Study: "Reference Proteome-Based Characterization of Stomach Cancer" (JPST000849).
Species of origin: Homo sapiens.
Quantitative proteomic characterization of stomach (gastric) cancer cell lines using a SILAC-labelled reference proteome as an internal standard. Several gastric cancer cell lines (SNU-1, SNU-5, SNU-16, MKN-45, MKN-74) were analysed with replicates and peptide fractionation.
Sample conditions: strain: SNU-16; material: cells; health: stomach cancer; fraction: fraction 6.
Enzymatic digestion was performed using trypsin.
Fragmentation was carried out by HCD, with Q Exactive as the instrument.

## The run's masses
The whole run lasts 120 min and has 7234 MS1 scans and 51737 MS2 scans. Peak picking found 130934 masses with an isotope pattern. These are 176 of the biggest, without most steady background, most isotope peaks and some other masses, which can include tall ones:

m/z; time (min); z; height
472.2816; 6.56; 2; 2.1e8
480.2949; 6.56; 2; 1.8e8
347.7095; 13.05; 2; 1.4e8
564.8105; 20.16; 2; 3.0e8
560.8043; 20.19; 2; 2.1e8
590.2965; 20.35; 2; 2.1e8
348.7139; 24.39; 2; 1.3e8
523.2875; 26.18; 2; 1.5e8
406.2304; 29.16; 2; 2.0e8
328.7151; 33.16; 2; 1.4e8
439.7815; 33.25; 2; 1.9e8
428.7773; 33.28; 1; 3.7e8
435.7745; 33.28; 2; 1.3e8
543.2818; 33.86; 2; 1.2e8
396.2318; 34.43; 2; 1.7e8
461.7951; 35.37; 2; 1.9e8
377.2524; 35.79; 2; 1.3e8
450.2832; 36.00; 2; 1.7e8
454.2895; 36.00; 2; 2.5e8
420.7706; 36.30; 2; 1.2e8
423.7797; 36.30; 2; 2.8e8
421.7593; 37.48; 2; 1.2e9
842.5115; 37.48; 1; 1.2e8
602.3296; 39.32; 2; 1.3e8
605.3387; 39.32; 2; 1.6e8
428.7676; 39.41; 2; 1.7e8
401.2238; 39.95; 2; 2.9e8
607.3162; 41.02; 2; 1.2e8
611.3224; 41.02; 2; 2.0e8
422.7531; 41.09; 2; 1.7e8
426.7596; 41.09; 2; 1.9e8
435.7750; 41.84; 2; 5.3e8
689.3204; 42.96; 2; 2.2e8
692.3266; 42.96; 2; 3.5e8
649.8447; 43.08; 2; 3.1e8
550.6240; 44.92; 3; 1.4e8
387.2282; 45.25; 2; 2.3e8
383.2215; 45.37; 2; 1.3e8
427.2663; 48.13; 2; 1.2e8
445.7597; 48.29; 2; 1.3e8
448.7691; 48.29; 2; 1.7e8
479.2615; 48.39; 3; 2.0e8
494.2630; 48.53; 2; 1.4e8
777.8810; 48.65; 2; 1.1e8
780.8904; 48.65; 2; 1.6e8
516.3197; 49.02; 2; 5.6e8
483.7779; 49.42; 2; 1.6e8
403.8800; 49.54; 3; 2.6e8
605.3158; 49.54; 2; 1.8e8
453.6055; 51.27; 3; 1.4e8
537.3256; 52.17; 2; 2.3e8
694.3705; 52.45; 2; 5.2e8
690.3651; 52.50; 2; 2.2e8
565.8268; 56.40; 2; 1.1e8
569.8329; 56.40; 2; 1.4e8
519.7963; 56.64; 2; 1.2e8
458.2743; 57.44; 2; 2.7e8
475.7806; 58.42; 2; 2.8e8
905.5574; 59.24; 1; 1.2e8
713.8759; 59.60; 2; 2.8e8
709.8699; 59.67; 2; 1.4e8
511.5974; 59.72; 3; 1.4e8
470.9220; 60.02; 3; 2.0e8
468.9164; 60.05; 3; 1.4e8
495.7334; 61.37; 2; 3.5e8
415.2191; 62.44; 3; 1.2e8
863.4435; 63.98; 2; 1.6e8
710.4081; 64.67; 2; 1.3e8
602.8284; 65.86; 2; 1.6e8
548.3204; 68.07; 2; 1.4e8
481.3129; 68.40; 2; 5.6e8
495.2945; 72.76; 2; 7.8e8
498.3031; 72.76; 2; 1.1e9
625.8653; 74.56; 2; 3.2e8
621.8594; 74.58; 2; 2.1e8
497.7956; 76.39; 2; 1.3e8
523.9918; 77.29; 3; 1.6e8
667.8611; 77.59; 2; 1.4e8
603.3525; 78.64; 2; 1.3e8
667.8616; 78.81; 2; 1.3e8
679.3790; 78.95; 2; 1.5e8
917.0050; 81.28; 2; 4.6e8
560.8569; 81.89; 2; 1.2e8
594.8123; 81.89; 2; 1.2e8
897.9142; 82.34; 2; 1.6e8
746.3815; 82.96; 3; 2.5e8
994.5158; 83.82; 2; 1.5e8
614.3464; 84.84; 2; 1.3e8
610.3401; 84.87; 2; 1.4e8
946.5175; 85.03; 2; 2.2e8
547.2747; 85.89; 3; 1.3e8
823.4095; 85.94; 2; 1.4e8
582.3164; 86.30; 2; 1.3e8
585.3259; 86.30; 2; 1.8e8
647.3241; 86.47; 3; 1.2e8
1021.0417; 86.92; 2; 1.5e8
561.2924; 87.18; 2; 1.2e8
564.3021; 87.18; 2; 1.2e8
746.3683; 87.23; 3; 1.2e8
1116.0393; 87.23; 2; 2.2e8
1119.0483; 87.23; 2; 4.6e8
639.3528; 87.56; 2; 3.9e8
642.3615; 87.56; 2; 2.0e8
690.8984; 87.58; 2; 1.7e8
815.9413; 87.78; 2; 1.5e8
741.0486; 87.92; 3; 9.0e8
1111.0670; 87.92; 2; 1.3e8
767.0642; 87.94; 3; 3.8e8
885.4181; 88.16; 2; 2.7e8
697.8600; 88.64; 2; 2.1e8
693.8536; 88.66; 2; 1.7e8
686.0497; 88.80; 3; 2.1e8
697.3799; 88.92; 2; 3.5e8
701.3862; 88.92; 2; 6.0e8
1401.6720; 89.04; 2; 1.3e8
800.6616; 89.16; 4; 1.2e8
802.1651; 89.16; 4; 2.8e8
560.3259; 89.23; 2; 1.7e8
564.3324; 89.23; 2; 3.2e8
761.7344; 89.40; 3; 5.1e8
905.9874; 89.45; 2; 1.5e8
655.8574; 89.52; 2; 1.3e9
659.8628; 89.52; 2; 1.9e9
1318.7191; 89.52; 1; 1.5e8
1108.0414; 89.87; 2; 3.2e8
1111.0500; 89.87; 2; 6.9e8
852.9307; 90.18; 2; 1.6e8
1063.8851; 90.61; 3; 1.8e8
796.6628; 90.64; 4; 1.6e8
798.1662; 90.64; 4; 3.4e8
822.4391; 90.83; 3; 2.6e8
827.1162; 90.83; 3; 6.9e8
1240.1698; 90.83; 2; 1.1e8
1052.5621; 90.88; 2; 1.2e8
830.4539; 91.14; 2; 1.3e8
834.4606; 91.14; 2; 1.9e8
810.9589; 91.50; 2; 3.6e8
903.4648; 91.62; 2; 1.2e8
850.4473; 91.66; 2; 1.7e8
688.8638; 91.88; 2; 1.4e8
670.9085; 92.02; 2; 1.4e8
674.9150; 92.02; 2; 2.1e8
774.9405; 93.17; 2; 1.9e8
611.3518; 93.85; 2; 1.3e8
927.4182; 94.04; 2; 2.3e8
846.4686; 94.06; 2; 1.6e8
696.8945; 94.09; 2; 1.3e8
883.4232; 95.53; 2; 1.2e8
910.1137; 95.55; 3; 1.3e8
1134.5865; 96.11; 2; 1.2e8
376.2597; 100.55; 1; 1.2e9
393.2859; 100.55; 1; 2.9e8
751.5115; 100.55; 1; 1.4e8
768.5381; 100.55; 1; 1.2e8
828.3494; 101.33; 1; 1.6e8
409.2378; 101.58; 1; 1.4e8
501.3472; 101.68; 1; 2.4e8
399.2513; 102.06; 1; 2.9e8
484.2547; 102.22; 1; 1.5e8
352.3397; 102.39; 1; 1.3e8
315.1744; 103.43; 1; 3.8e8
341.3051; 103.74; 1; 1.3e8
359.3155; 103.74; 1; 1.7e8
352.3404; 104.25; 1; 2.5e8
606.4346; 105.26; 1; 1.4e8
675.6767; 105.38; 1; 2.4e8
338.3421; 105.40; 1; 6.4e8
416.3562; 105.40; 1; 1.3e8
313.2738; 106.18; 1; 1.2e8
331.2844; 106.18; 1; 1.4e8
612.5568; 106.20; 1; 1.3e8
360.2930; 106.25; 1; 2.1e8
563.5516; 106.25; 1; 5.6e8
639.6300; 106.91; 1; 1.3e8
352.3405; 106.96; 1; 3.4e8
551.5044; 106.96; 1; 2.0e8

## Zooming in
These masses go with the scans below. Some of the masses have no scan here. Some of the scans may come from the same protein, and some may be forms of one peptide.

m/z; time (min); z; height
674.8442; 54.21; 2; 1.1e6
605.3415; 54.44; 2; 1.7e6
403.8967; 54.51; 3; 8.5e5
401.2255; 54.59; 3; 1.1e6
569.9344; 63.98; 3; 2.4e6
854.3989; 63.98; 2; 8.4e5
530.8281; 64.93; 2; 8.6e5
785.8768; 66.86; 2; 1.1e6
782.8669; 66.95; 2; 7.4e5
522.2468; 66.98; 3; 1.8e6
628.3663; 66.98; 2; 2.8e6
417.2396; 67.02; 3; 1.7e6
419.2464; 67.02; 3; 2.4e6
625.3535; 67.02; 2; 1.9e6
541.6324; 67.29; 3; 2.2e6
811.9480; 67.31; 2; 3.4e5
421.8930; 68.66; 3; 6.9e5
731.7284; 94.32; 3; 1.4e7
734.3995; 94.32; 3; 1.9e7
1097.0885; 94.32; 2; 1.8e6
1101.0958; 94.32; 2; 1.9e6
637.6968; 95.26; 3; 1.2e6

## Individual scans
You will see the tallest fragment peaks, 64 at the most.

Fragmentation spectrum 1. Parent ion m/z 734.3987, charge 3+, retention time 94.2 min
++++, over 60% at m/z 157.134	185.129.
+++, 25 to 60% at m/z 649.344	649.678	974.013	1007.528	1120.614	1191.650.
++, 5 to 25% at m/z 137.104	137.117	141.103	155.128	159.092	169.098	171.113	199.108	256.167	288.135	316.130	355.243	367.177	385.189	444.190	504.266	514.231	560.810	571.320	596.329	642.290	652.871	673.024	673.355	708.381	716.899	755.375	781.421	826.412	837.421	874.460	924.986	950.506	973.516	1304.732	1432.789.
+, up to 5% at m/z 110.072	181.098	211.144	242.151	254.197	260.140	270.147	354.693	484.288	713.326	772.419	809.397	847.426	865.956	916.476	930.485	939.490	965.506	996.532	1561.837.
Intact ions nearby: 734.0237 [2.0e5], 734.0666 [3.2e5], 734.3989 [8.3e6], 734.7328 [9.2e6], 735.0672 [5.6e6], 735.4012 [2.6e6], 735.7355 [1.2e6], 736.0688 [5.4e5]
Best hit: ALAPTWEQLALGLEHSETVK(+8)
Chance of being right: 99%
Source protein: Thioredoxin domain-containing protein 5 (TXNDC5, Q8NBS9)
What each peak is: 110.072 -> H immonium | 137.117 -> y1-H2O | 141.103 -> internal AP-CO | 155.128 -> y1 | 157.134 -> a2 | 159.092 -> W immonium | 169.098 -> internal AP | 171.113 -> internal LG | 181.098 -> internal PT-H2O | 185.129 -> b2 | 199.108 -> internal PT | 242.151 -> internal QL | 254.197 -> y2 | 256.167 -> b3 | 260.140 -> internal TW-CO | 270.147 -> internal APT | 288.135 -> internal TW | 316.130 -> internal WE | 354.693 -> y6++ | 355.243 -> y3 | 367.177 -> internal PTW-H2O | 385.189 -> internal PTW | 444.190 -> internal WEQ | 484.288 -> y4 | 504.266 -> y9++ | 514.231 -> internal PTWE | 560.810 -> y10++ | 571.320 -> y5 | 596.329 -> y11++ | 642.290 -> internal PTWEQ | 649.344 -> y17+++ | 649.678 -> y17+++ iso1 | 652.871 -> y12++ | 673.024 -> y18+++ | 673.355 -> y18+++ iso1 | 708.381 -> y6 | 716.899 -> y13++ | 755.375 -> internal PTWEQL | 772.419 -> y14-H2O++ | 781.421 -> y14++ | 837.421 -> y7 | 865.956 -> y15-NH3++ | 874.460 -> y15++ | 916.476 -> y16-NH3++ | 924.986 -> y16++ | 950.506 -> y8 | 973.516 -> y17++ | 974.013 -> y17++ iso1 | 1007.528 -> y9 | 1120.614 -> y10 | 1191.650 -> y11 | 1304.732 -> y12 | 1432.789 -> y13 | 1561.837 -> y14

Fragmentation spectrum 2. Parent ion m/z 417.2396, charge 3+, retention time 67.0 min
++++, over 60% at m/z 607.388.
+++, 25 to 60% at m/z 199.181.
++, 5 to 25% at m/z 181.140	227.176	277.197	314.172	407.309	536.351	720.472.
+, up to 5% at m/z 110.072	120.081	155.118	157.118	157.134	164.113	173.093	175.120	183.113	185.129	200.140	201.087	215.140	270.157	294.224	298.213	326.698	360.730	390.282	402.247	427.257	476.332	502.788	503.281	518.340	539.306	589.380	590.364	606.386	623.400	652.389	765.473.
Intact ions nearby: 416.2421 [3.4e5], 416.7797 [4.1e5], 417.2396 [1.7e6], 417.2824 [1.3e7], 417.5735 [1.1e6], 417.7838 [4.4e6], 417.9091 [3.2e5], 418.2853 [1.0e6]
Best hit: NLQEILHGAVR
Chance of being right: 90%
Source protein: Epidermal growth factor receptor (EGFR, P00533)
What each peak is: 110.072 -> H immonium | 175.120 -> y1 | 200.140 -> a2 | 270.157 -> y5++ | 326.698 -> y6++ | 402.247 -> y4 | 502.788 -> y9-H2O++ | 503.281 -> y9-NH3++ | 539.306 -> y5 | 652.389 -> y6 | 765.473 -> y7

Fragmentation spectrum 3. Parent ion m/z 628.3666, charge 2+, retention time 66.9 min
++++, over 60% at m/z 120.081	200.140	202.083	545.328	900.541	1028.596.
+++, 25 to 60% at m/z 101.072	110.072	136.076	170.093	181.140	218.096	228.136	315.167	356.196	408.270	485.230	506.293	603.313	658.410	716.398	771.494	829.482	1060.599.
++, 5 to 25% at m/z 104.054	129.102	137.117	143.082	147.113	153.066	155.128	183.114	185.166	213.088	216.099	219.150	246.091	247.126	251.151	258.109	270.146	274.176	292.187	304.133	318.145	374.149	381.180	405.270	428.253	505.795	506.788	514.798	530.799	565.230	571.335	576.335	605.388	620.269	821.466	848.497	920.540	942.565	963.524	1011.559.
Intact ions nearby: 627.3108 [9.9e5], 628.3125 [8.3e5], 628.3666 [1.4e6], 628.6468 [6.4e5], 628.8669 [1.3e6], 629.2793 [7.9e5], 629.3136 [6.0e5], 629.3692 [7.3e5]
Compared with scan 2, this peptide measures about 6.02 Da heavier. Moved by the same mass: scan 2's y1 to 181.140, y4 to 408.270, y5 to 545.328, y6 to 658.410, y7 to 771.494.
Best hit: NLQEILHGAVR(+6)
Chance of being right: 99%
Source protein: Epidermal growth factor receptor (EGFR, P00533)
What each peak is: 101.072 -> Q immonium | 110.072 -> H immonium | 181.140 -> y1 | 200.140 -> a2 | 228.136 -> b2 | 251.151 -> internal LH | 258.109 -> internal QE | 356.196 -> b3 | 408.270 -> y4 | 485.230 -> b4 | 505.795 -> y9-H2O++ | 506.293 -> y9-NH3++ | 514.798 -> y9++ | 545.328 -> y5 | 571.335 -> y10++ | 658.410 -> y6 | 771.494 -> y7 | 900.541 -> y8 | 1011.559 -> y9-NH3 | 1028.596 -> y9

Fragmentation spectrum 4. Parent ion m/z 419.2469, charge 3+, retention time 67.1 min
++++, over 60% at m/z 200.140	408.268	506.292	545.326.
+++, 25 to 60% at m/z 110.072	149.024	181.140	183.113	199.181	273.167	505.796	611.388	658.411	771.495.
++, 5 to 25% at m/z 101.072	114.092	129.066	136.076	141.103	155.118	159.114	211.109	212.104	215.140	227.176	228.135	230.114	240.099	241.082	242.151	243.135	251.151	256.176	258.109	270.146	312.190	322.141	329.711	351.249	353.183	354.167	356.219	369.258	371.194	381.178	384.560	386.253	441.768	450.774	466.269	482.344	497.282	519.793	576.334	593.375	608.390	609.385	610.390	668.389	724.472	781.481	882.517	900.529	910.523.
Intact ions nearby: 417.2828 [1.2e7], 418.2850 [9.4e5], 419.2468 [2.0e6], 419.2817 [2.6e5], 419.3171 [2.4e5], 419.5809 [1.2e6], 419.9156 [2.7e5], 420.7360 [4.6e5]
Same neutral mass as scan 3, at another charge and at about the same time. Shared peaks include that scan's b2, y1, y4, y5, y6 and y7.
Best hit: NLQEILHGAVR(+6)
Chance of being right: 99%
Source protein: Epidermal growth factor receptor (EGFR, P00533)
What each peak is: 101.072 -> Q immonium | 110.072 -> H immonium | 129.066 -> internal GA | 181.140 -> y1 | 199.181 -> internal IL-CO | 200.140 -> a2 | 211.109 -> b2-NH3 | 215.140 -> internal EI-CO | 227.176 -> internal IL | 228.135 -> b2 | 230.114 -> internal QE-CO | 240.099 -> internal QE-H2O | 242.151 -> internal LQ | 243.135 -> internal EI | 251.151 -> internal LH | 258.109 -> internal QE | 273.167 -> y5++ | 329.711 -> y6++ | 351.249 -> y3 | 353.183 -> internal LQE-H2O | 356.219 -> internal EIL | 371.194 -> internal LQE | 386.253 -> y7++ | 408.268 -> y4 | 441.768 -> y8-H2O++ | 450.774 -> y8++ | 505.796 -> y9-H2O++ | 506.292 -> y9-NH3++ | 545.326 -> y5 | 658.411 -> y6 | 771.495 -> y7

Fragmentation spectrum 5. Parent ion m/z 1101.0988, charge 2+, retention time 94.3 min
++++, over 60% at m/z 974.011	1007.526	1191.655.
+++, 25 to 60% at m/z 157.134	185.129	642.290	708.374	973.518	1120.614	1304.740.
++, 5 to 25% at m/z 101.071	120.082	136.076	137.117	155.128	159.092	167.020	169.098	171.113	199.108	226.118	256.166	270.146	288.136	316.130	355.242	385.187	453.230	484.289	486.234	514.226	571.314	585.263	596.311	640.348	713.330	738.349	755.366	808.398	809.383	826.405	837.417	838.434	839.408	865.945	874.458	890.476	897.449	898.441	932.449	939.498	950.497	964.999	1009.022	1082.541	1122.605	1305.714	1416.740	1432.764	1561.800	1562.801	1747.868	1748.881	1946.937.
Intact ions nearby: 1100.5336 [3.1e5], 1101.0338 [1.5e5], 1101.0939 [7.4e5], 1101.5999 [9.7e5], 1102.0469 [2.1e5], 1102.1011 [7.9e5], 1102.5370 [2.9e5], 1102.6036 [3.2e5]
Same neutral mass as scan 1, at another charge and at about the same time. Shared peaks include scan 1's y8, y9, y10, y11, y12, y13, y15++ and y17++.
Best hit: ALAPTWEQLALGLEHSETVK(+8)
Chance of being right: 90%
Source protein: Thioredoxin domain-containing protein 5 (TXNDC5, Q8NBS9)
What each peak is: 101.071 -> Q immonium | 137.117 -> y1-H2O | 155.128 -> y1 | 157.134 -> a2 | 159.092 -> W immonium | 169.098 -> internal AP | 171.113 -> internal LG | 185.129 -> b2 | 199.108 -> internal PT | 256.166 -> b3 | 270.146 -> internal APT | 288.136 -> internal TW | 316.130 -> internal WE | 355.242 -> y3 | 385.187 -> internal PTW | 484.289 -> y4 | 514.226 -> internal PTWE | 571.314 -> y5 | 640.348 -> b6 | 642.290 -> internal PTWEQ | 708.374 -> y6 | 837.417 -> y7 | 865.945 -> y15-NH3++ | 874.458 -> y15++ | 897.449 -> b8 | 950.497 -> y8 | 964.999 -> y17-NH3++ | 973.518 -> y17++ | 974.011 -> y17++ iso1 | 1007.526 -> y9 | 1009.022 -> y18++ | 1120.614 -> y10 | 1191.655 -> y11 | 1304.740 -> y12 | 1432.764 -> y13

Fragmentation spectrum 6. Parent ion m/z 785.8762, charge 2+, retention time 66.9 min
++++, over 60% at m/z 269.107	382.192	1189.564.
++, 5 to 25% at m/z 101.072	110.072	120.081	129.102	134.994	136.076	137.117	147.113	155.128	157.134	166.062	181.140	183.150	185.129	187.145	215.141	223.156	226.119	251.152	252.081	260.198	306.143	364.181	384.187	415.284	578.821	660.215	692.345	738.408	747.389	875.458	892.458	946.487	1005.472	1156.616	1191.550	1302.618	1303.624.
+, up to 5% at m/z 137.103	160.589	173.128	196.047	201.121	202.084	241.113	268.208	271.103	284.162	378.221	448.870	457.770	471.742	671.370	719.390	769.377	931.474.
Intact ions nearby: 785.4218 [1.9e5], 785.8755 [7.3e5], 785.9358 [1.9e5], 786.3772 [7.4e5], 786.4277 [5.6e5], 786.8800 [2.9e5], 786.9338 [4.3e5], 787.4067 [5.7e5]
Best hit: MHLPSPTDSNFYR(+6)
Chance of being right: 75%
Not ruled out: another sequence or form - 25%
Source protein: Epidermal growth factor receptor (EGFR, P00533), if the peptide is right
What each peak is: 110.072 -> H immonium | 120.081 -> F immonium | 136.076 -> Y immonium | 181.140 -> y1 | 202.084 -> internal SN | 223.156 -> internal HL-CO | 241.113 -> a2 | 251.152 -> internal HL | 269.107 -> b2 | 364.181 -> b3-H2O | 382.192 -> b3 | 692.345 -> y5 | 1005.472 -> y8 | 1189.564 -> y10

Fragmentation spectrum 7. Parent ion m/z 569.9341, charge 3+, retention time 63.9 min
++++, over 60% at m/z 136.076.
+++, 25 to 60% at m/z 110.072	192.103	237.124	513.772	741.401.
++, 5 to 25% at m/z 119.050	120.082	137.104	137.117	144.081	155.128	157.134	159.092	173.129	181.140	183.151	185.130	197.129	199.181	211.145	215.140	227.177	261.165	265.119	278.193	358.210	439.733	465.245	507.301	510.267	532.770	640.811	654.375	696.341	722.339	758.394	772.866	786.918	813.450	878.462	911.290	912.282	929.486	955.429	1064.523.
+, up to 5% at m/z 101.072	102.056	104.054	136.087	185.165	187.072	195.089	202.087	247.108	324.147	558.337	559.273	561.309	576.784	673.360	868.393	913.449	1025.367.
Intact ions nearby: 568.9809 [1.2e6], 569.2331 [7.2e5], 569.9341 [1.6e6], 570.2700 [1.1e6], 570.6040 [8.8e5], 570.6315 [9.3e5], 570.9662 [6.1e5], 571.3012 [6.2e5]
Best hit: YTYSEWHSFTQPR(+6)
Chance of being right: 99%
Source protein: Desmocollin-2 (DSC2, Q02487) (or a close relative)
What each peak is: 101.072 -> Q immonium | 102.056 -> E immonium | 110.072 -> H immonium | 120.082 -> F immonium | 136.076 -> Y immonium | 159.092 -> W immonium | 181.140 -> y1 | 237.124 -> a2 | 247.108 -> b2-H2O | 261.165 -> y2-NH3 | 265.119 -> b2 | 278.193 -> y2 | 324.147 -> internal WH | 439.733 -> y7++ | 507.301 -> y4 | 532.770 -> y8++ | 640.811 -> y10++ | 654.375 -> y5 | 722.339 -> y11++ | 741.401 -> y6 | 772.866 -> y12++ | 878.462 -> y7

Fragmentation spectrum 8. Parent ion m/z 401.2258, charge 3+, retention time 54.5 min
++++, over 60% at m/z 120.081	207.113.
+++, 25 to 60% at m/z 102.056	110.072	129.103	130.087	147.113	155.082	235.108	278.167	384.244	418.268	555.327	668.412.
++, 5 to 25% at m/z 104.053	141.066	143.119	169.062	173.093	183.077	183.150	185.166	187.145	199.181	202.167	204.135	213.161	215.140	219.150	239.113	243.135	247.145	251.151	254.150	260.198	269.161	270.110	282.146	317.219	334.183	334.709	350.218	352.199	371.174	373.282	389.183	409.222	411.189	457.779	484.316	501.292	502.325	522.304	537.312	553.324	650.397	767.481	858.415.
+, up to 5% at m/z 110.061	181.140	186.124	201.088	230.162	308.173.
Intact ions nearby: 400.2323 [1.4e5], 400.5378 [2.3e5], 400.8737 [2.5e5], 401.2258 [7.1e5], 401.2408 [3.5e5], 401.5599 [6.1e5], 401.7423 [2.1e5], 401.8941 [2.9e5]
Best hit: EASFVLHTIGK
Chance of being right: 99%
Source protein: Ribosomal protein S6 kinase alpha-1 (RPS6KA1, Q15418)
What each peak is: 102.056 -> a1 | 110.072 -> H immonium | 120.081 -> F immonium | 129.103 -> y1-H2O | 130.087 -> y1-NH3 | 147.113 -> y1 | 173.093 -> a2 | 183.077 -> b2-H2O | 185.166 -> internal VL-CO | 186.124 -> y2-H2O | 187.145 -> internal TI-CO | 201.088 -> b2 | 204.135 -> y2 | 207.113 -> internal SF-CO | 213.161 -> internal VL | 215.140 -> internal TI | 219.150 -> internal FV-CO | 235.108 -> internal SF | 239.113 -> internal HT | 247.145 -> internal FV | 251.151 -> internal LH | 269.161 -> y5-H2O++ | 270.110 -> b3-H2O | 278.167 -> y5++ | 317.219 -> y3 | 334.709 -> y6++ | 350.218 -> internal VLH | 352.199 -> internal LHT | 384.244 -> y7++ | 409.222 -> internal HTIG | 418.268 -> y4 | 457.779 -> y8++ | 501.292 -> y9++ | 537.312 -> y5-H2O | 555.327 -> y5 | 650.397 -> y6-H2O | 668.412 -> y6 | 767.481 -> y7

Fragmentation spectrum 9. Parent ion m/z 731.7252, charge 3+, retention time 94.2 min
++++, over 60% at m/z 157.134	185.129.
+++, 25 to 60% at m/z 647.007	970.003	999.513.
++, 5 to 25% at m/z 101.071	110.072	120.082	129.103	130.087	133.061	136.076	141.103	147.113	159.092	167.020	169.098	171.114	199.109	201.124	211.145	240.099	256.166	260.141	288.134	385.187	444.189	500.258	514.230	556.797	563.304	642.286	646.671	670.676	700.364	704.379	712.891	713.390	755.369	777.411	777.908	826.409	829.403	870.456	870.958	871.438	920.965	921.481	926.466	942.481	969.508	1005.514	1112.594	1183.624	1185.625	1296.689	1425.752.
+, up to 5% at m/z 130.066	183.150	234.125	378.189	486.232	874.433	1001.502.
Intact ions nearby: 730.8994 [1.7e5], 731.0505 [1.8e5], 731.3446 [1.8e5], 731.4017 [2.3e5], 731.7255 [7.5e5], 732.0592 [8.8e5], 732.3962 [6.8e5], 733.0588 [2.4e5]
Compared with scan 1, the neutral mass is about 8.02 Da lighter. The peaks in common include that scan's b2 and b3. Moved by the same mass: that scan's y5 to 563.304, y6 to 700.364, y7 to 829.403, y8 to 942.481, y9 to 999.513.
Best hit: ALAPTWEQLALGLEHSETVK
Chance of being right: 99%
Source protein: Thioredoxin domain-containing protein 5 (TXNDC5, Q8NBS9)
What each peak is: 101.071 -> Q immonium | 110.072 -> H immonium | 129.103 -> y1-H2O | 130.087 -> y1-NH3 | 141.103 -> internal AP-CO | 147.113 -> y1 | 157.134 -> a2 | 159.092 -> W immonium | 169.098 -> internal AP | 171.114 -> internal LG | 185.129 -> b2 | 199.109 -> internal PT | 201.124 -> internal TV | 256.166 -> b3 | 260.141 -> internal TW-CO | 288.134 -> internal TW | 385.187 -> internal PTW | 444.189 -> internal WEQ | 500.258 -> y9++ | 514.230 -> internal PTWE | 556.797 -> y10++ | 563.304 -> y5 | 642.286 -> internal PTWEQ | 646.671 -> y17+++ | 647.007 -> y17+++ iso1 | 700.364 -> y6 | 704.379 -> y13-NH3++ | 712.891 -> y13++ | 713.390 -> y13++ iso1 | 755.369 -> internal PTWEQL | 777.411 -> y14++ | 777.908 -> y14++ iso1 | 829.403 -> y7 | 870.456 -> y15++ | 870.958 -> y15++ iso1 | 920.965 -> y16++ | 942.481 -> y8 | 969.508 -> y17++ | 970.003 -> y17++ iso1 | 999.513 -> y9 | 1112.594 -> y10 | 1183.624 -> y11

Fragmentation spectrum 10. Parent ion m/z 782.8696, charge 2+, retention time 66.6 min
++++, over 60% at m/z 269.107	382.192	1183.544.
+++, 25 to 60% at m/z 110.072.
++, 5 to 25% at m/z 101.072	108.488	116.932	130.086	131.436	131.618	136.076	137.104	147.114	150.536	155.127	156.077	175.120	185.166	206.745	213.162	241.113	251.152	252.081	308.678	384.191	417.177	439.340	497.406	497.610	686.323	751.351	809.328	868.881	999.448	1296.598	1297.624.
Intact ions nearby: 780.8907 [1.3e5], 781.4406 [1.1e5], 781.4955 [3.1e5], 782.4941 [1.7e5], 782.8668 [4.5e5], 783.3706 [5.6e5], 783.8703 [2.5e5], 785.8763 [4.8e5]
Best hit: MHLPSPTDSNFYR
Chance of being right: 90%
Source protein: Epidermal growth factor receptor (EGFR, P00533)
What each peak is: 110.072 -> H immonium | 136.076 -> Y immonium | 175.120 -> y1 | 241.113 -> a2 | 251.152 -> internal HL | 269.107 -> b2 | 382.192 -> b3 | 686.323 -> y5 | 999.448 -> y8 | 1183.544 -> y10 | 1296.598 -> y11

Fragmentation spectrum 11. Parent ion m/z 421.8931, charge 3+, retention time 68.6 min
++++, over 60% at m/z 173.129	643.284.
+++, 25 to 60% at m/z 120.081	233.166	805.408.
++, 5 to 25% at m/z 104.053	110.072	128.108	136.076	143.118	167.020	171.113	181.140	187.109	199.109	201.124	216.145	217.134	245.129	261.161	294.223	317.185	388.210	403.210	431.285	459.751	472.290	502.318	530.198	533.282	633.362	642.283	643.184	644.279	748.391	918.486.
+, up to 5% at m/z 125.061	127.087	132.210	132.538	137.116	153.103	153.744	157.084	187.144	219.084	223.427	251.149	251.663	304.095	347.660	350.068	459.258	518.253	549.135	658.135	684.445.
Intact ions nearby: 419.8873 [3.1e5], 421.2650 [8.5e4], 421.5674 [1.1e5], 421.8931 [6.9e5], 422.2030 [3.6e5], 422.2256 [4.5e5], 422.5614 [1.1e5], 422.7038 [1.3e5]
Best hit: TPFLGDMAHIR(+6)
Chance of being right: 99%
Source protein: 5'-nucleotidase domain-containing protein 2 (NT5DC2, Q9H857)
What each peak is: 104.053 -> M immonium | 110.072 -> H immonium | 120.081 -> F immonium | 171.113 -> a2 | 181.140 -> y1 | 199.109 -> b2 | 216.145 -> y3++ | 217.134 -> internal PF-CO | 233.166 -> internal FL-CO | 245.129 -> internal PF | 251.149 -> internal HI | 251.663 -> y4++ | 261.161 -> internal FL | 294.223 -> y2 | 304.095 -> internal GDM | 317.185 -> y5++ | 388.210 -> y10+++ | 403.210 -> y7++ | 431.285 -> y3 | 459.258 -> b4 | 459.751 -> y8++ | 502.318 -> y4 | 533.282 -> y9++ | 633.362 -> y5 | 748.391 -> y6 | 805.408 -> y7 | 918.486 -> y8

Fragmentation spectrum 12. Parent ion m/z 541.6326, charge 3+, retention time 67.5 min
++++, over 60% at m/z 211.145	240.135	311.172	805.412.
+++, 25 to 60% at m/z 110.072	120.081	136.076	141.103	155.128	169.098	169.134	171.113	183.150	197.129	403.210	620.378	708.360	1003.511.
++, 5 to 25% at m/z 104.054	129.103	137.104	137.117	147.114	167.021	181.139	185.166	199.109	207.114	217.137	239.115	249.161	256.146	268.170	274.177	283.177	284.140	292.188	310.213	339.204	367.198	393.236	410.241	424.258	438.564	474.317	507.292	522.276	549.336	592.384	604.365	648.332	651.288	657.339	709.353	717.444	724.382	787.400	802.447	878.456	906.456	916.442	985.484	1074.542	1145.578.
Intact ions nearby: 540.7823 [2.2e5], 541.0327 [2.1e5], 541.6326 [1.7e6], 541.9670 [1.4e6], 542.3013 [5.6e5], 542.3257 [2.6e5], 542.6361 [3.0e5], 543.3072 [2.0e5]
Best hit: LPVPAAAPTPWETHK(+8)
Chance of being right: 99%
Source protein: Transducin beta-like protein 3 (TBL3, Q12788)
What each peak is: 110.072 -> H immonium | 137.117 -> y1-H2O | 141.103 -> internal PA-CO | 155.128 -> y1 | 169.098 -> internal PA | 169.134 -> internal PV-CO | 171.113 -> internal PT-CO | 183.150 -> a2 | 197.129 -> internal PV | 199.109 -> internal PT | 211.145 -> b2 | 239.115 -> internal TH | 240.135 -> internal PAA | 256.146 -> internal PW-CO | 274.177 -> y2-H2O | 284.140 -> internal PW | 292.188 -> y2 | 310.213 -> b3 | 311.172 -> internal PAAA | 339.204 -> internal VPAA | 367.198 -> internal APTP | 393.236 -> y3 | 403.210 -> y6++ | 438.564 -> y12+++ | 507.292 -> internal PVPAAA | 522.276 -> y4 | 549.336 -> b6 | 592.384 -> a7 | 620.378 -> b7 | 648.332 -> y12-H2O++ | 651.288 -> internal PWETH | 657.339 -> y12++ | 708.360 -> y5 | 717.444 -> b8 | 787.400 -> y6-H2O | 805.412 -> y6 | 906.456 -> y7 | 985.484 -> y8-H2O | 1003.511 -> y8 | 1074.542 -> y9 | 1145.578 -> y10

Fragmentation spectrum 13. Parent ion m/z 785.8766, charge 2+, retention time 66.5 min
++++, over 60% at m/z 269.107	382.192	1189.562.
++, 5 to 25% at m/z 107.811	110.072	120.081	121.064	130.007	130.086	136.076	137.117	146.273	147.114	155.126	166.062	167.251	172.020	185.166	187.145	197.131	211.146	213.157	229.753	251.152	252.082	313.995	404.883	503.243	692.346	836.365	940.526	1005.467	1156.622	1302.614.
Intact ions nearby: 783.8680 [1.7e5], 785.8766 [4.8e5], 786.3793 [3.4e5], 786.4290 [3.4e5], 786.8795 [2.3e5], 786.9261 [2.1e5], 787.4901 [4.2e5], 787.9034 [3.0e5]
Relative to scan 10, this peptide measures about 6.01 Da heavier. Recurring here: scan 10's b2 and b3. Moved by the same mass: scan 10's y5 to 692.346, y8 to 1005.467, y10 to 1189.562.
Best hit: MHLPSPTDSNFYR(+6)
Chance of being right: 75%
Not ruled out: another sequence or form - 25%
Source protein: Epidermal growth factor receptor (EGFR, P00533), if the peptide is right
What each peak is: 110.072 -> H immonium | 120.081 -> F immonium | 136.076 -> Y immonium | 211.146 -> internal LP | 251.152 -> internal HL | 269.107 -> b2 | 382.192 -> b3 | 503.243 -> y8++ | 692.346 -> y5 | 1005.467 -> y8 | 1189.562 -> y10

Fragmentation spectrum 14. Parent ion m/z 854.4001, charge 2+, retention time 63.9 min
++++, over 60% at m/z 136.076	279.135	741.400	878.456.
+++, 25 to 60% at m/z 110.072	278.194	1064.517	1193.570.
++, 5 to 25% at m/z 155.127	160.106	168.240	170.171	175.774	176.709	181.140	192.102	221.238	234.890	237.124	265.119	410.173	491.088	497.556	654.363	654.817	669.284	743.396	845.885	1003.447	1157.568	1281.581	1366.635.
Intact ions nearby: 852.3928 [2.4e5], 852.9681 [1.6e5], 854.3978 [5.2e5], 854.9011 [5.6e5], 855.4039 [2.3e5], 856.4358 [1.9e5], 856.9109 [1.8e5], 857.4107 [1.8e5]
Same neutral mass as scan 7, in a different charge state and at about the same time. The peaks in common include that scan's b2, y1, y2, y5, y6 and y7.
Best hit: YTYSEWHSFTQPR(+6)
Chance of being right: 99%
Source protein: Desmocollin-2 (DSC2, Q02487) (or a close relative)
What each peak is: 110.072 -> H immonium | 136.076 -> Y immonium | 181.140 -> y1 | 237.124 -> a2 | 265.119 -> b2 | 278.194 -> y2 | 410.173 -> b3-H2O | 654.363 -> y5 | 741.400 -> y6 | 845.885 -> p-NH3++ | 878.456 -> y7 | 1064.517 -> y8 | 1193.570 -> y9

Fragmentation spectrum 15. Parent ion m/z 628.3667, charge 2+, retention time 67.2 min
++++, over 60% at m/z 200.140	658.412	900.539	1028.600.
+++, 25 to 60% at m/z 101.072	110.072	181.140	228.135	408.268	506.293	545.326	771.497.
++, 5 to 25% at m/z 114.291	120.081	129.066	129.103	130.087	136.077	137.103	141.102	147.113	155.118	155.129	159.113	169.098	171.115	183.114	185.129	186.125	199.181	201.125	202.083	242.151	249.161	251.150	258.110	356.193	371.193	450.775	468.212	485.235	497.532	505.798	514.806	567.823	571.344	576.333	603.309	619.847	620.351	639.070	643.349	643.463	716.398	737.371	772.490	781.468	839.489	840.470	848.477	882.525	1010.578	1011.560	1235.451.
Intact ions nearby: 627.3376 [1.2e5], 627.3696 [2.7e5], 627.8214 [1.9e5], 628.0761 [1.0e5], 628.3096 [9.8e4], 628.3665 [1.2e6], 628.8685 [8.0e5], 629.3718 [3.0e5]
The same neutral mass as scan 4, at another charge and at about the same time. Shared peaks include that scan's b2, y1, y4, y5, y6, y7 and y8++.
Best hit: NLQEILHGAVR(+6)
Chance of being right: 99%
Source protein: Epidermal growth factor receptor (EGFR, P00533)
What each peak is: 101.072 -> Q immonium | 110.072 -> H immonium | 129.066 -> internal GA | 171.115 -> internal AV | 181.140 -> y1 | 200.140 -> a2 | 228.135 -> b2 | 242.151 -> internal LQ | 251.150 -> internal LH | 258.110 -> internal QE | 356.193 -> b3 | 371.193 -> internal LQE | 408.268 -> y4 | 450.775 -> y8++ | 468.212 -> b4-NH3 | 485.235 -> b4 | 505.798 -> y9-H2O++ | 506.293 -> y9-NH3++ | 514.806 -> y9++ | 545.326 -> y5 | 571.344 -> y10++ | 619.847 -> p-NH3++ | 620.351 -> p-NH3++ iso1 | 658.412 -> y6 | 771.497 -> y7 | 848.477 -> b7 | 882.525 -> y8-H2O | 900.539 -> y8 | 1010.578 -> y9-H2O | 1011.560 -> y9-NH3 | 1028.600 -> y9

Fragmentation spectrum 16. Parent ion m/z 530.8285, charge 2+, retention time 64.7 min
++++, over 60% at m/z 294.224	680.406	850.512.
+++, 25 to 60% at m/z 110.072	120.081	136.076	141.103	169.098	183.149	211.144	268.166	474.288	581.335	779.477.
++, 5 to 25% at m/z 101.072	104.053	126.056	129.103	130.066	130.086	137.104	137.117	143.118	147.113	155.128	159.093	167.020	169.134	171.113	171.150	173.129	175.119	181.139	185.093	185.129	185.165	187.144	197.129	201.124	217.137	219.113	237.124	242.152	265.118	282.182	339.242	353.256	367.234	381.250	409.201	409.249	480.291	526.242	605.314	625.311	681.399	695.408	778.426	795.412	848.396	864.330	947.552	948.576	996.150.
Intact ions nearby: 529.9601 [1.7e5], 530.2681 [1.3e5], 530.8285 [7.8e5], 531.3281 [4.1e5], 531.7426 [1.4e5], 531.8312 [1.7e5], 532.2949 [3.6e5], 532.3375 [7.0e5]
Best hit: LPAVVTADLR(+6)
Chance of being right: 99%
Source protein: Electron transfer flavoprotein subunit beta (ETFB, P38117)
What each peak is: 141.103 -> internal PA-CO | 143.118 -> internal AV-CO | 169.098 -> internal PA | 171.113 -> internal AV | 173.129 -> internal VT-CO | 181.139 -> y1 | 183.149 -> a2 | 201.124 -> internal VT | 211.144 -> b2 | 268.166 -> internal PAV | 282.182 -> b3 | 294.224 -> y2 | 353.256 -> a4 | 367.234 -> internal PAVV | 381.250 -> b4 | 409.249 -> y3 | 474.288 -> y9++ | 480.291 -> y4 | 581.335 -> y5 | 680.406 -> y6 | 779.477 -> y7 | 850.512 -> y8 | 947.552 -> y9

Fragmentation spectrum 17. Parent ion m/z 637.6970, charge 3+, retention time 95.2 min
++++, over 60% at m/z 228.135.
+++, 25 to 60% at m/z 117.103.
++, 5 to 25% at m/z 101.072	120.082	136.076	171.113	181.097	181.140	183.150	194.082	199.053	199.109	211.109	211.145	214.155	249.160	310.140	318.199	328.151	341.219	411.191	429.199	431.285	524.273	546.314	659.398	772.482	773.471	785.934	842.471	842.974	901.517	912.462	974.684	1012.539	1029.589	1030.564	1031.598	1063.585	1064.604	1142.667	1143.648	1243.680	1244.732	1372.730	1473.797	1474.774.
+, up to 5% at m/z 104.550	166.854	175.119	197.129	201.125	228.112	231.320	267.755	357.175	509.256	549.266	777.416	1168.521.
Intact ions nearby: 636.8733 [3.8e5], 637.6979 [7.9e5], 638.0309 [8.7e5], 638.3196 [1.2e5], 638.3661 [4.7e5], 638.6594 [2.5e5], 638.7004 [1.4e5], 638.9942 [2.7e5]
Best hit: VQLPTETLQELLDLHR(+6)
Chance of being right: 99%
Source protein: Guanylate-binding protein 1 (GBP1, P32455) (or a close relative)
What each peak is: 101.072 -> Q immonium | 171.113 -> internal PT-CO | 181.097 -> internal PT-H2O | 181.140 -> y1 | 183.150 -> internal LP-CO | 199.109 -> internal PT | 211.109 -> b2-NH3 | 211.145 -> internal LP | 228.135 -> b2 | 310.140 -> internal PTE-H2O | 318.199 -> y2 | 328.151 -> internal PTE | 341.219 -> b3 | 429.199 -> internal PTET | 431.285 -> y3 | 546.314 -> y4 | 659.398 -> y5 | 772.482 -> y6 | 777.416 -> y13-NH3++ | 785.934 -> y13++ | 842.471 -> y14++ | 842.974 -> y14++ iso1 | 901.517 -> y7 | 1012.539 -> y8-NH3 | 1029.589 -> y8 | 1142.667 -> y9 | 1473.797 -> y12

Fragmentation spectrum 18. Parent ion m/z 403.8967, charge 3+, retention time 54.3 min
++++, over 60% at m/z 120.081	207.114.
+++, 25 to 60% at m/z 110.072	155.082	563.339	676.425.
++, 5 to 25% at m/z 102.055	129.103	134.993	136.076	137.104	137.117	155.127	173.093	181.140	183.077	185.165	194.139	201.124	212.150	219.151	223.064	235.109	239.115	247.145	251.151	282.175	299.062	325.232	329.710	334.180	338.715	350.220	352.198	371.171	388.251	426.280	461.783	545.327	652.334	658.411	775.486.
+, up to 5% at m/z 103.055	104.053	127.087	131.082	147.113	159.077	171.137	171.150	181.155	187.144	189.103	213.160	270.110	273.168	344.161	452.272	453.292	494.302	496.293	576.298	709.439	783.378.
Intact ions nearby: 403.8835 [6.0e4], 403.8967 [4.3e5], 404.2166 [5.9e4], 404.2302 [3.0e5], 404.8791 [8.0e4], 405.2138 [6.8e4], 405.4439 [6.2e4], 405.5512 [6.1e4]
Relative to scan 8, this peptide measures about 8.01 Da heavier. Shifted by that mass: scan 8's y1 to 155.127, y2 to 212.150, y3 to 325.232, y4 to 426.280, y5 to 563.339.
Best hit: EASFVLHTIGK(+8)
Chance of being right: 99%
Source protein: Ribosomal protein S6 kinase alpha-1 (RPS6KA1, Q15418)
What each peak is: 102.055 -> a1 | 110.072 -> H immonium | 120.081 -> F immonium | 131.082 -> internal AS-CO | 137.117 -> y1-H2O | 155.127 -> y1 | 159.077 -> internal AS | 173.093 -> a2 | 183.077 -> b2-H2O | 185.165 -> internal VL-CO | 194.139 -> y2-H2O | 207.114 -> internal SF-CO | 212.150 -> y2 | 213.160 -> internal VL | 219.151 -> internal FV-CO | 235.109 -> internal SF | 239.115 -> internal HT | 247.145 -> internal FV | 251.151 -> internal LH | 270.110 -> b3-H2O | 273.168 -> y5-H2O++ | 282.175 -> y5++ | 325.232 -> y3 | 329.710 -> y6-H2O++ | 338.715 -> y6++ | 350.220 -> internal VLH | 352.198 -> internal LHT | 388.251 -> y7++ | 426.280 -> y4 | 461.783 -> y8++ | 496.293 -> y9-H2O++ | 545.327 -> y5-H2O | 563.339 -> y5 | 658.411 -> y6-H2O | 676.425 -> y6 | 775.486 -> y7

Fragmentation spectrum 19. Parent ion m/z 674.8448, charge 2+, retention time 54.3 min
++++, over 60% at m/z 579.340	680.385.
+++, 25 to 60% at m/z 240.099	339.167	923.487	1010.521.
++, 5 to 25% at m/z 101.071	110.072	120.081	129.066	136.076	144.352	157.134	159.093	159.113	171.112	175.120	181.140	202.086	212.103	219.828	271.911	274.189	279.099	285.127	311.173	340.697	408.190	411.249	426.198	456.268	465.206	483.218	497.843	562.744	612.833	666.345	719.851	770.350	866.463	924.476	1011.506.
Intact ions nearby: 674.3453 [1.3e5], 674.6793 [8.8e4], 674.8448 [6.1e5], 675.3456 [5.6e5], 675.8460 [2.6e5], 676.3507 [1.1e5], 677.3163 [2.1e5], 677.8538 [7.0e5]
Best hit: (pyro)-QQVSGWTPAHVR
Chance of being right: 99%
Source protein: Ribonuclease P protein subunit p38 (RPP38, P78345)
What each peak is: 101.071 -> Q immonium | 110.072 -> H immonium | 159.093 -> W immonium | 175.120 -> y1 | 212.103 -> a2 | 240.099 -> b2 | 274.189 -> y2 | 311.173 -> a3 | 339.167 -> b3 | 340.697 -> y6++ | 408.190 -> b4-H2O | 411.249 -> y3 | 426.198 -> b4 | 465.206 -> b5-H2O | 483.218 -> b5 | 579.340 -> y5 | 680.385 -> y6 | 770.350 -> b7 | 866.463 -> y7 | 923.487 -> y8 | 1010.521 -> y9

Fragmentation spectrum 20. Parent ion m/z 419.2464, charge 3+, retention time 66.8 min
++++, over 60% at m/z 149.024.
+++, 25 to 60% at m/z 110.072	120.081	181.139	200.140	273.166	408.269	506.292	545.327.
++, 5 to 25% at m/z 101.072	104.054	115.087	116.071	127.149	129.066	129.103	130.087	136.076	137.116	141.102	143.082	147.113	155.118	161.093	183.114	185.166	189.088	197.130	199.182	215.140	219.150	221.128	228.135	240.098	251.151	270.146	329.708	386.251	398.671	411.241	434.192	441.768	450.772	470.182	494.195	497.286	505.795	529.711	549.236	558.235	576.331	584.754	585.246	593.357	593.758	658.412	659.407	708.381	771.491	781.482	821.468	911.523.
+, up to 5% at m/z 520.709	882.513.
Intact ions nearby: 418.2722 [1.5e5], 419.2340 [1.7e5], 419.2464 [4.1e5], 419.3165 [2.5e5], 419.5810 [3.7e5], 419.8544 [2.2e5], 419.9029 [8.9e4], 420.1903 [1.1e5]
The same neutral mass as scan 3, in a different charge state and at about the same time. Recurring here: scan 3's b2, y1, y4, y5, y6 and y7.
Best hit: NLQEILHGAVR(+6)
Chance of being right: 99%
Source protein: Epidermal growth factor receptor (EGFR, P00533)
What each peak is: 101.072 -> Q immonium | 110.072 -> H immonium | 181.139 -> y1 | 200.140 -> a2 | 228.135 -> b2 | 273.166 -> y5++ | 329.708 -> y6++ | 386.251 -> y7++ | 408.269 -> y4 | 441.768 -> y8-H2O++ | 450.772 -> y8++ | 505.795 -> y9-H2O++ | 506.292 -> y9-NH3++ | 545.327 -> y5 | 658.412 -> y6 | 771.491 -> y7

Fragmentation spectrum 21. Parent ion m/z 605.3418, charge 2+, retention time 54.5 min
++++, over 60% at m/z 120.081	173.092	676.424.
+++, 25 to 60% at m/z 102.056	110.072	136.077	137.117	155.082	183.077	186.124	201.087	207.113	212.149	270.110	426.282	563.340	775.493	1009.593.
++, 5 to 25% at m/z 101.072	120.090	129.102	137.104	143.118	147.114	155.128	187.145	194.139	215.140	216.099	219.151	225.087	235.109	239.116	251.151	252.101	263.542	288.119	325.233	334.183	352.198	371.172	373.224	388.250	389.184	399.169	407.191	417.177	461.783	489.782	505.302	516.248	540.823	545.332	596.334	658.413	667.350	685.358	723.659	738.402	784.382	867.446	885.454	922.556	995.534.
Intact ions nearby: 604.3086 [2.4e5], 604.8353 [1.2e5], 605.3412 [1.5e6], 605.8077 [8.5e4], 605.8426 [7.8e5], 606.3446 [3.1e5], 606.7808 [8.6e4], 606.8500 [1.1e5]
The same neutral mass as scan 18, at another charge and at about the same time. The peaks in common include that scan's y2, y3, y4, y5, y6, y7, y7++ and y8++.
Best hit: EASFVLHTIGK(+8)
Chance of being right: 99%
Source protein: Ribosomal protein S6 kinase alpha-1 (RPS6KA1, Q15418)
What each peak is: 102.056 -> a1 | 110.072 -> H immonium | 120.081 -> F immonium | 137.117 -> y1-H2O | 155.128 -> y1 | 173.092 -> a2 | 183.077 -> b2-H2O | 187.145 -> internal TI-CO | 194.139 -> y2-H2O | 201.087 -> b2 | 207.113 -> internal SF-CO | 212.149 -> y2 | 215.140 -> internal TI | 235.109 -> internal SF | 239.116 -> internal HT | 251.151 -> internal LH | 270.110 -> b3-H2O | 288.119 -> b3 | 325.233 -> y3 | 352.198 -> internal LHT | 388.250 -> y7++ | 417.177 -> b4-H2O | 426.282 -> y4 | 461.783 -> y8++ | 505.302 -> y9++ | 516.248 -> b5-H2O | 540.823 -> y10++ | 545.332 -> y5-H2O | 563.340 -> y5 | 596.334 -> p-H2O++ | 658.413 -> y6-H2O | 676.424 -> y6 | 775.493 -> y7 | 885.454 -> b8 | 922.556 -> y8 | 1009.593 -> y9

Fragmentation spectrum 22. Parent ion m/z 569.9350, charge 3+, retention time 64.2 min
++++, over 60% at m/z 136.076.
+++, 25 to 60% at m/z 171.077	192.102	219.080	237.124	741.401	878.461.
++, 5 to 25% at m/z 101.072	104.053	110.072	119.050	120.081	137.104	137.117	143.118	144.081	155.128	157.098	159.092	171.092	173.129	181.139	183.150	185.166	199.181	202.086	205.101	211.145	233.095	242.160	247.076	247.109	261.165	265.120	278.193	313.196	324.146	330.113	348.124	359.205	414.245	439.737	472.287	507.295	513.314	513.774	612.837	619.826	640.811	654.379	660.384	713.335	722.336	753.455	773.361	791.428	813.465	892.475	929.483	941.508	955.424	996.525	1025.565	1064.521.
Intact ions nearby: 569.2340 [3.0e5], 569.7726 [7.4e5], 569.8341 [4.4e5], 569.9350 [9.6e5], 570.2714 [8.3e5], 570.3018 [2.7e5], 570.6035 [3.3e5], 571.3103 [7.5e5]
The same neutral mass as scan 14, at another charge and at about the same time. Recurring here: that scan's b2, y1, y2, y6 and y7.
Best hit: YTYSEWHSFTQPR(+6)
Chance of being right: 99%
Source protein: Desmocollin-2 (DSC2, Q02487) (or a close relative)
What each peak is: 101.072 -> Q immonium | 110.072 -> H immonium | 120.081 -> F immonium | 136.076 -> Y immonium | 159.092 -> W immonium | 181.139 -> y1 | 237.124 -> a2 | 247.109 -> b2-H2O | 261.165 -> y2-NH3 | 265.120 -> b2 | 278.193 -> y2 | 324.146 -> internal WH | 439.737 -> y7++ | 507.295 -> y4 | 640.811 -> y10++ | 713.335 -> y11-H2O++ | 722.336 -> y11++ | 741.401 -> y6 | 878.461 -> y7

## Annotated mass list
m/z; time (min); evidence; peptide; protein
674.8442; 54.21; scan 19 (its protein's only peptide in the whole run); (pyro)-QQVSGWTPAHVR; RPP38 (rests on one peptide)
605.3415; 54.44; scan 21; EASFVLHTIGK(+8); RPS6KA1
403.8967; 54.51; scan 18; EASFVLHTIGK(+8); RPS6KA1
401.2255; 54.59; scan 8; EASFVLHTIGK; RPS6KA1
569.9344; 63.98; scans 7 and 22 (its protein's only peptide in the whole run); YTYSEWHSFTQPR(+6); DSC2 (or a close relative) (rests on one peptide)
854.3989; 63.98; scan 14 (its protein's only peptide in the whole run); YTYSEWHSFTQPR(+6); DSC2 (or a close relative) (rests on one peptide)
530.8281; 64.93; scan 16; LPAVVTADLR(+6); ETFB
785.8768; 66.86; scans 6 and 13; MHLPSPTDSNFYR(+6) (uncertain); EGFR, if the peptide is right
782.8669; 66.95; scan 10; MHLPSPTDSNFYR; EGFR
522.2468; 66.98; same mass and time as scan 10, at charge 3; MHLPSPTDSNFYR; EGFR
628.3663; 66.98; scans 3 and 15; NLQEILHGAVR(+6); EGFR
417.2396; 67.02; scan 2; NLQEILHGAVR; EGFR
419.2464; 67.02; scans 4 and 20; NLQEILHGAVR(+6); EGFR
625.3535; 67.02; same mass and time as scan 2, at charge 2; NLQEILHGAVR; EGFR
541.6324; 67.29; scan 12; LPVPAAAPTPWETHK(+8); TBL3
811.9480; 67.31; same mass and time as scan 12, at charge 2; LPVPAAAPTPWETHK(+8); TBL3
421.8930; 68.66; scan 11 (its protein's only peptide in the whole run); TPFLGDMAHIR(+6); NT5DC2 (rests on one peptide)
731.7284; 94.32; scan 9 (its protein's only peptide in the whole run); ALAPTWEQLALGLEHSETVK; TXNDC5 (rests on one peptide)
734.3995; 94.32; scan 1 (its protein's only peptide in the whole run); ALAPTWEQLALGLEHSETVK(+8); TXNDC5 (rests on one peptide)
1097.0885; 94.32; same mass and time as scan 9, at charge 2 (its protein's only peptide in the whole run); ALAPTWEQLALGLEHSETVK; TXNDC5 (rests on one peptide)
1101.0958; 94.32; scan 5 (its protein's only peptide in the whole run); ALAPTWEQLALGLEHSETVK(+8); TXNDC5 (rests on one peptide)
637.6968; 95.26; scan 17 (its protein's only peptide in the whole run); VQLPTETLQELLDLHR(+6); GBP1 (or a close relative) (rests on one peptide)

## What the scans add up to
- Scans 2, 3, 4, 10, 15 and 20: 2 peptides of Epidermal growth factor receptor (EGFR, P00533). These scans cover residues 139-149 and 987-999 of its 1210 residues. Scans 6 and 13 may belong here too.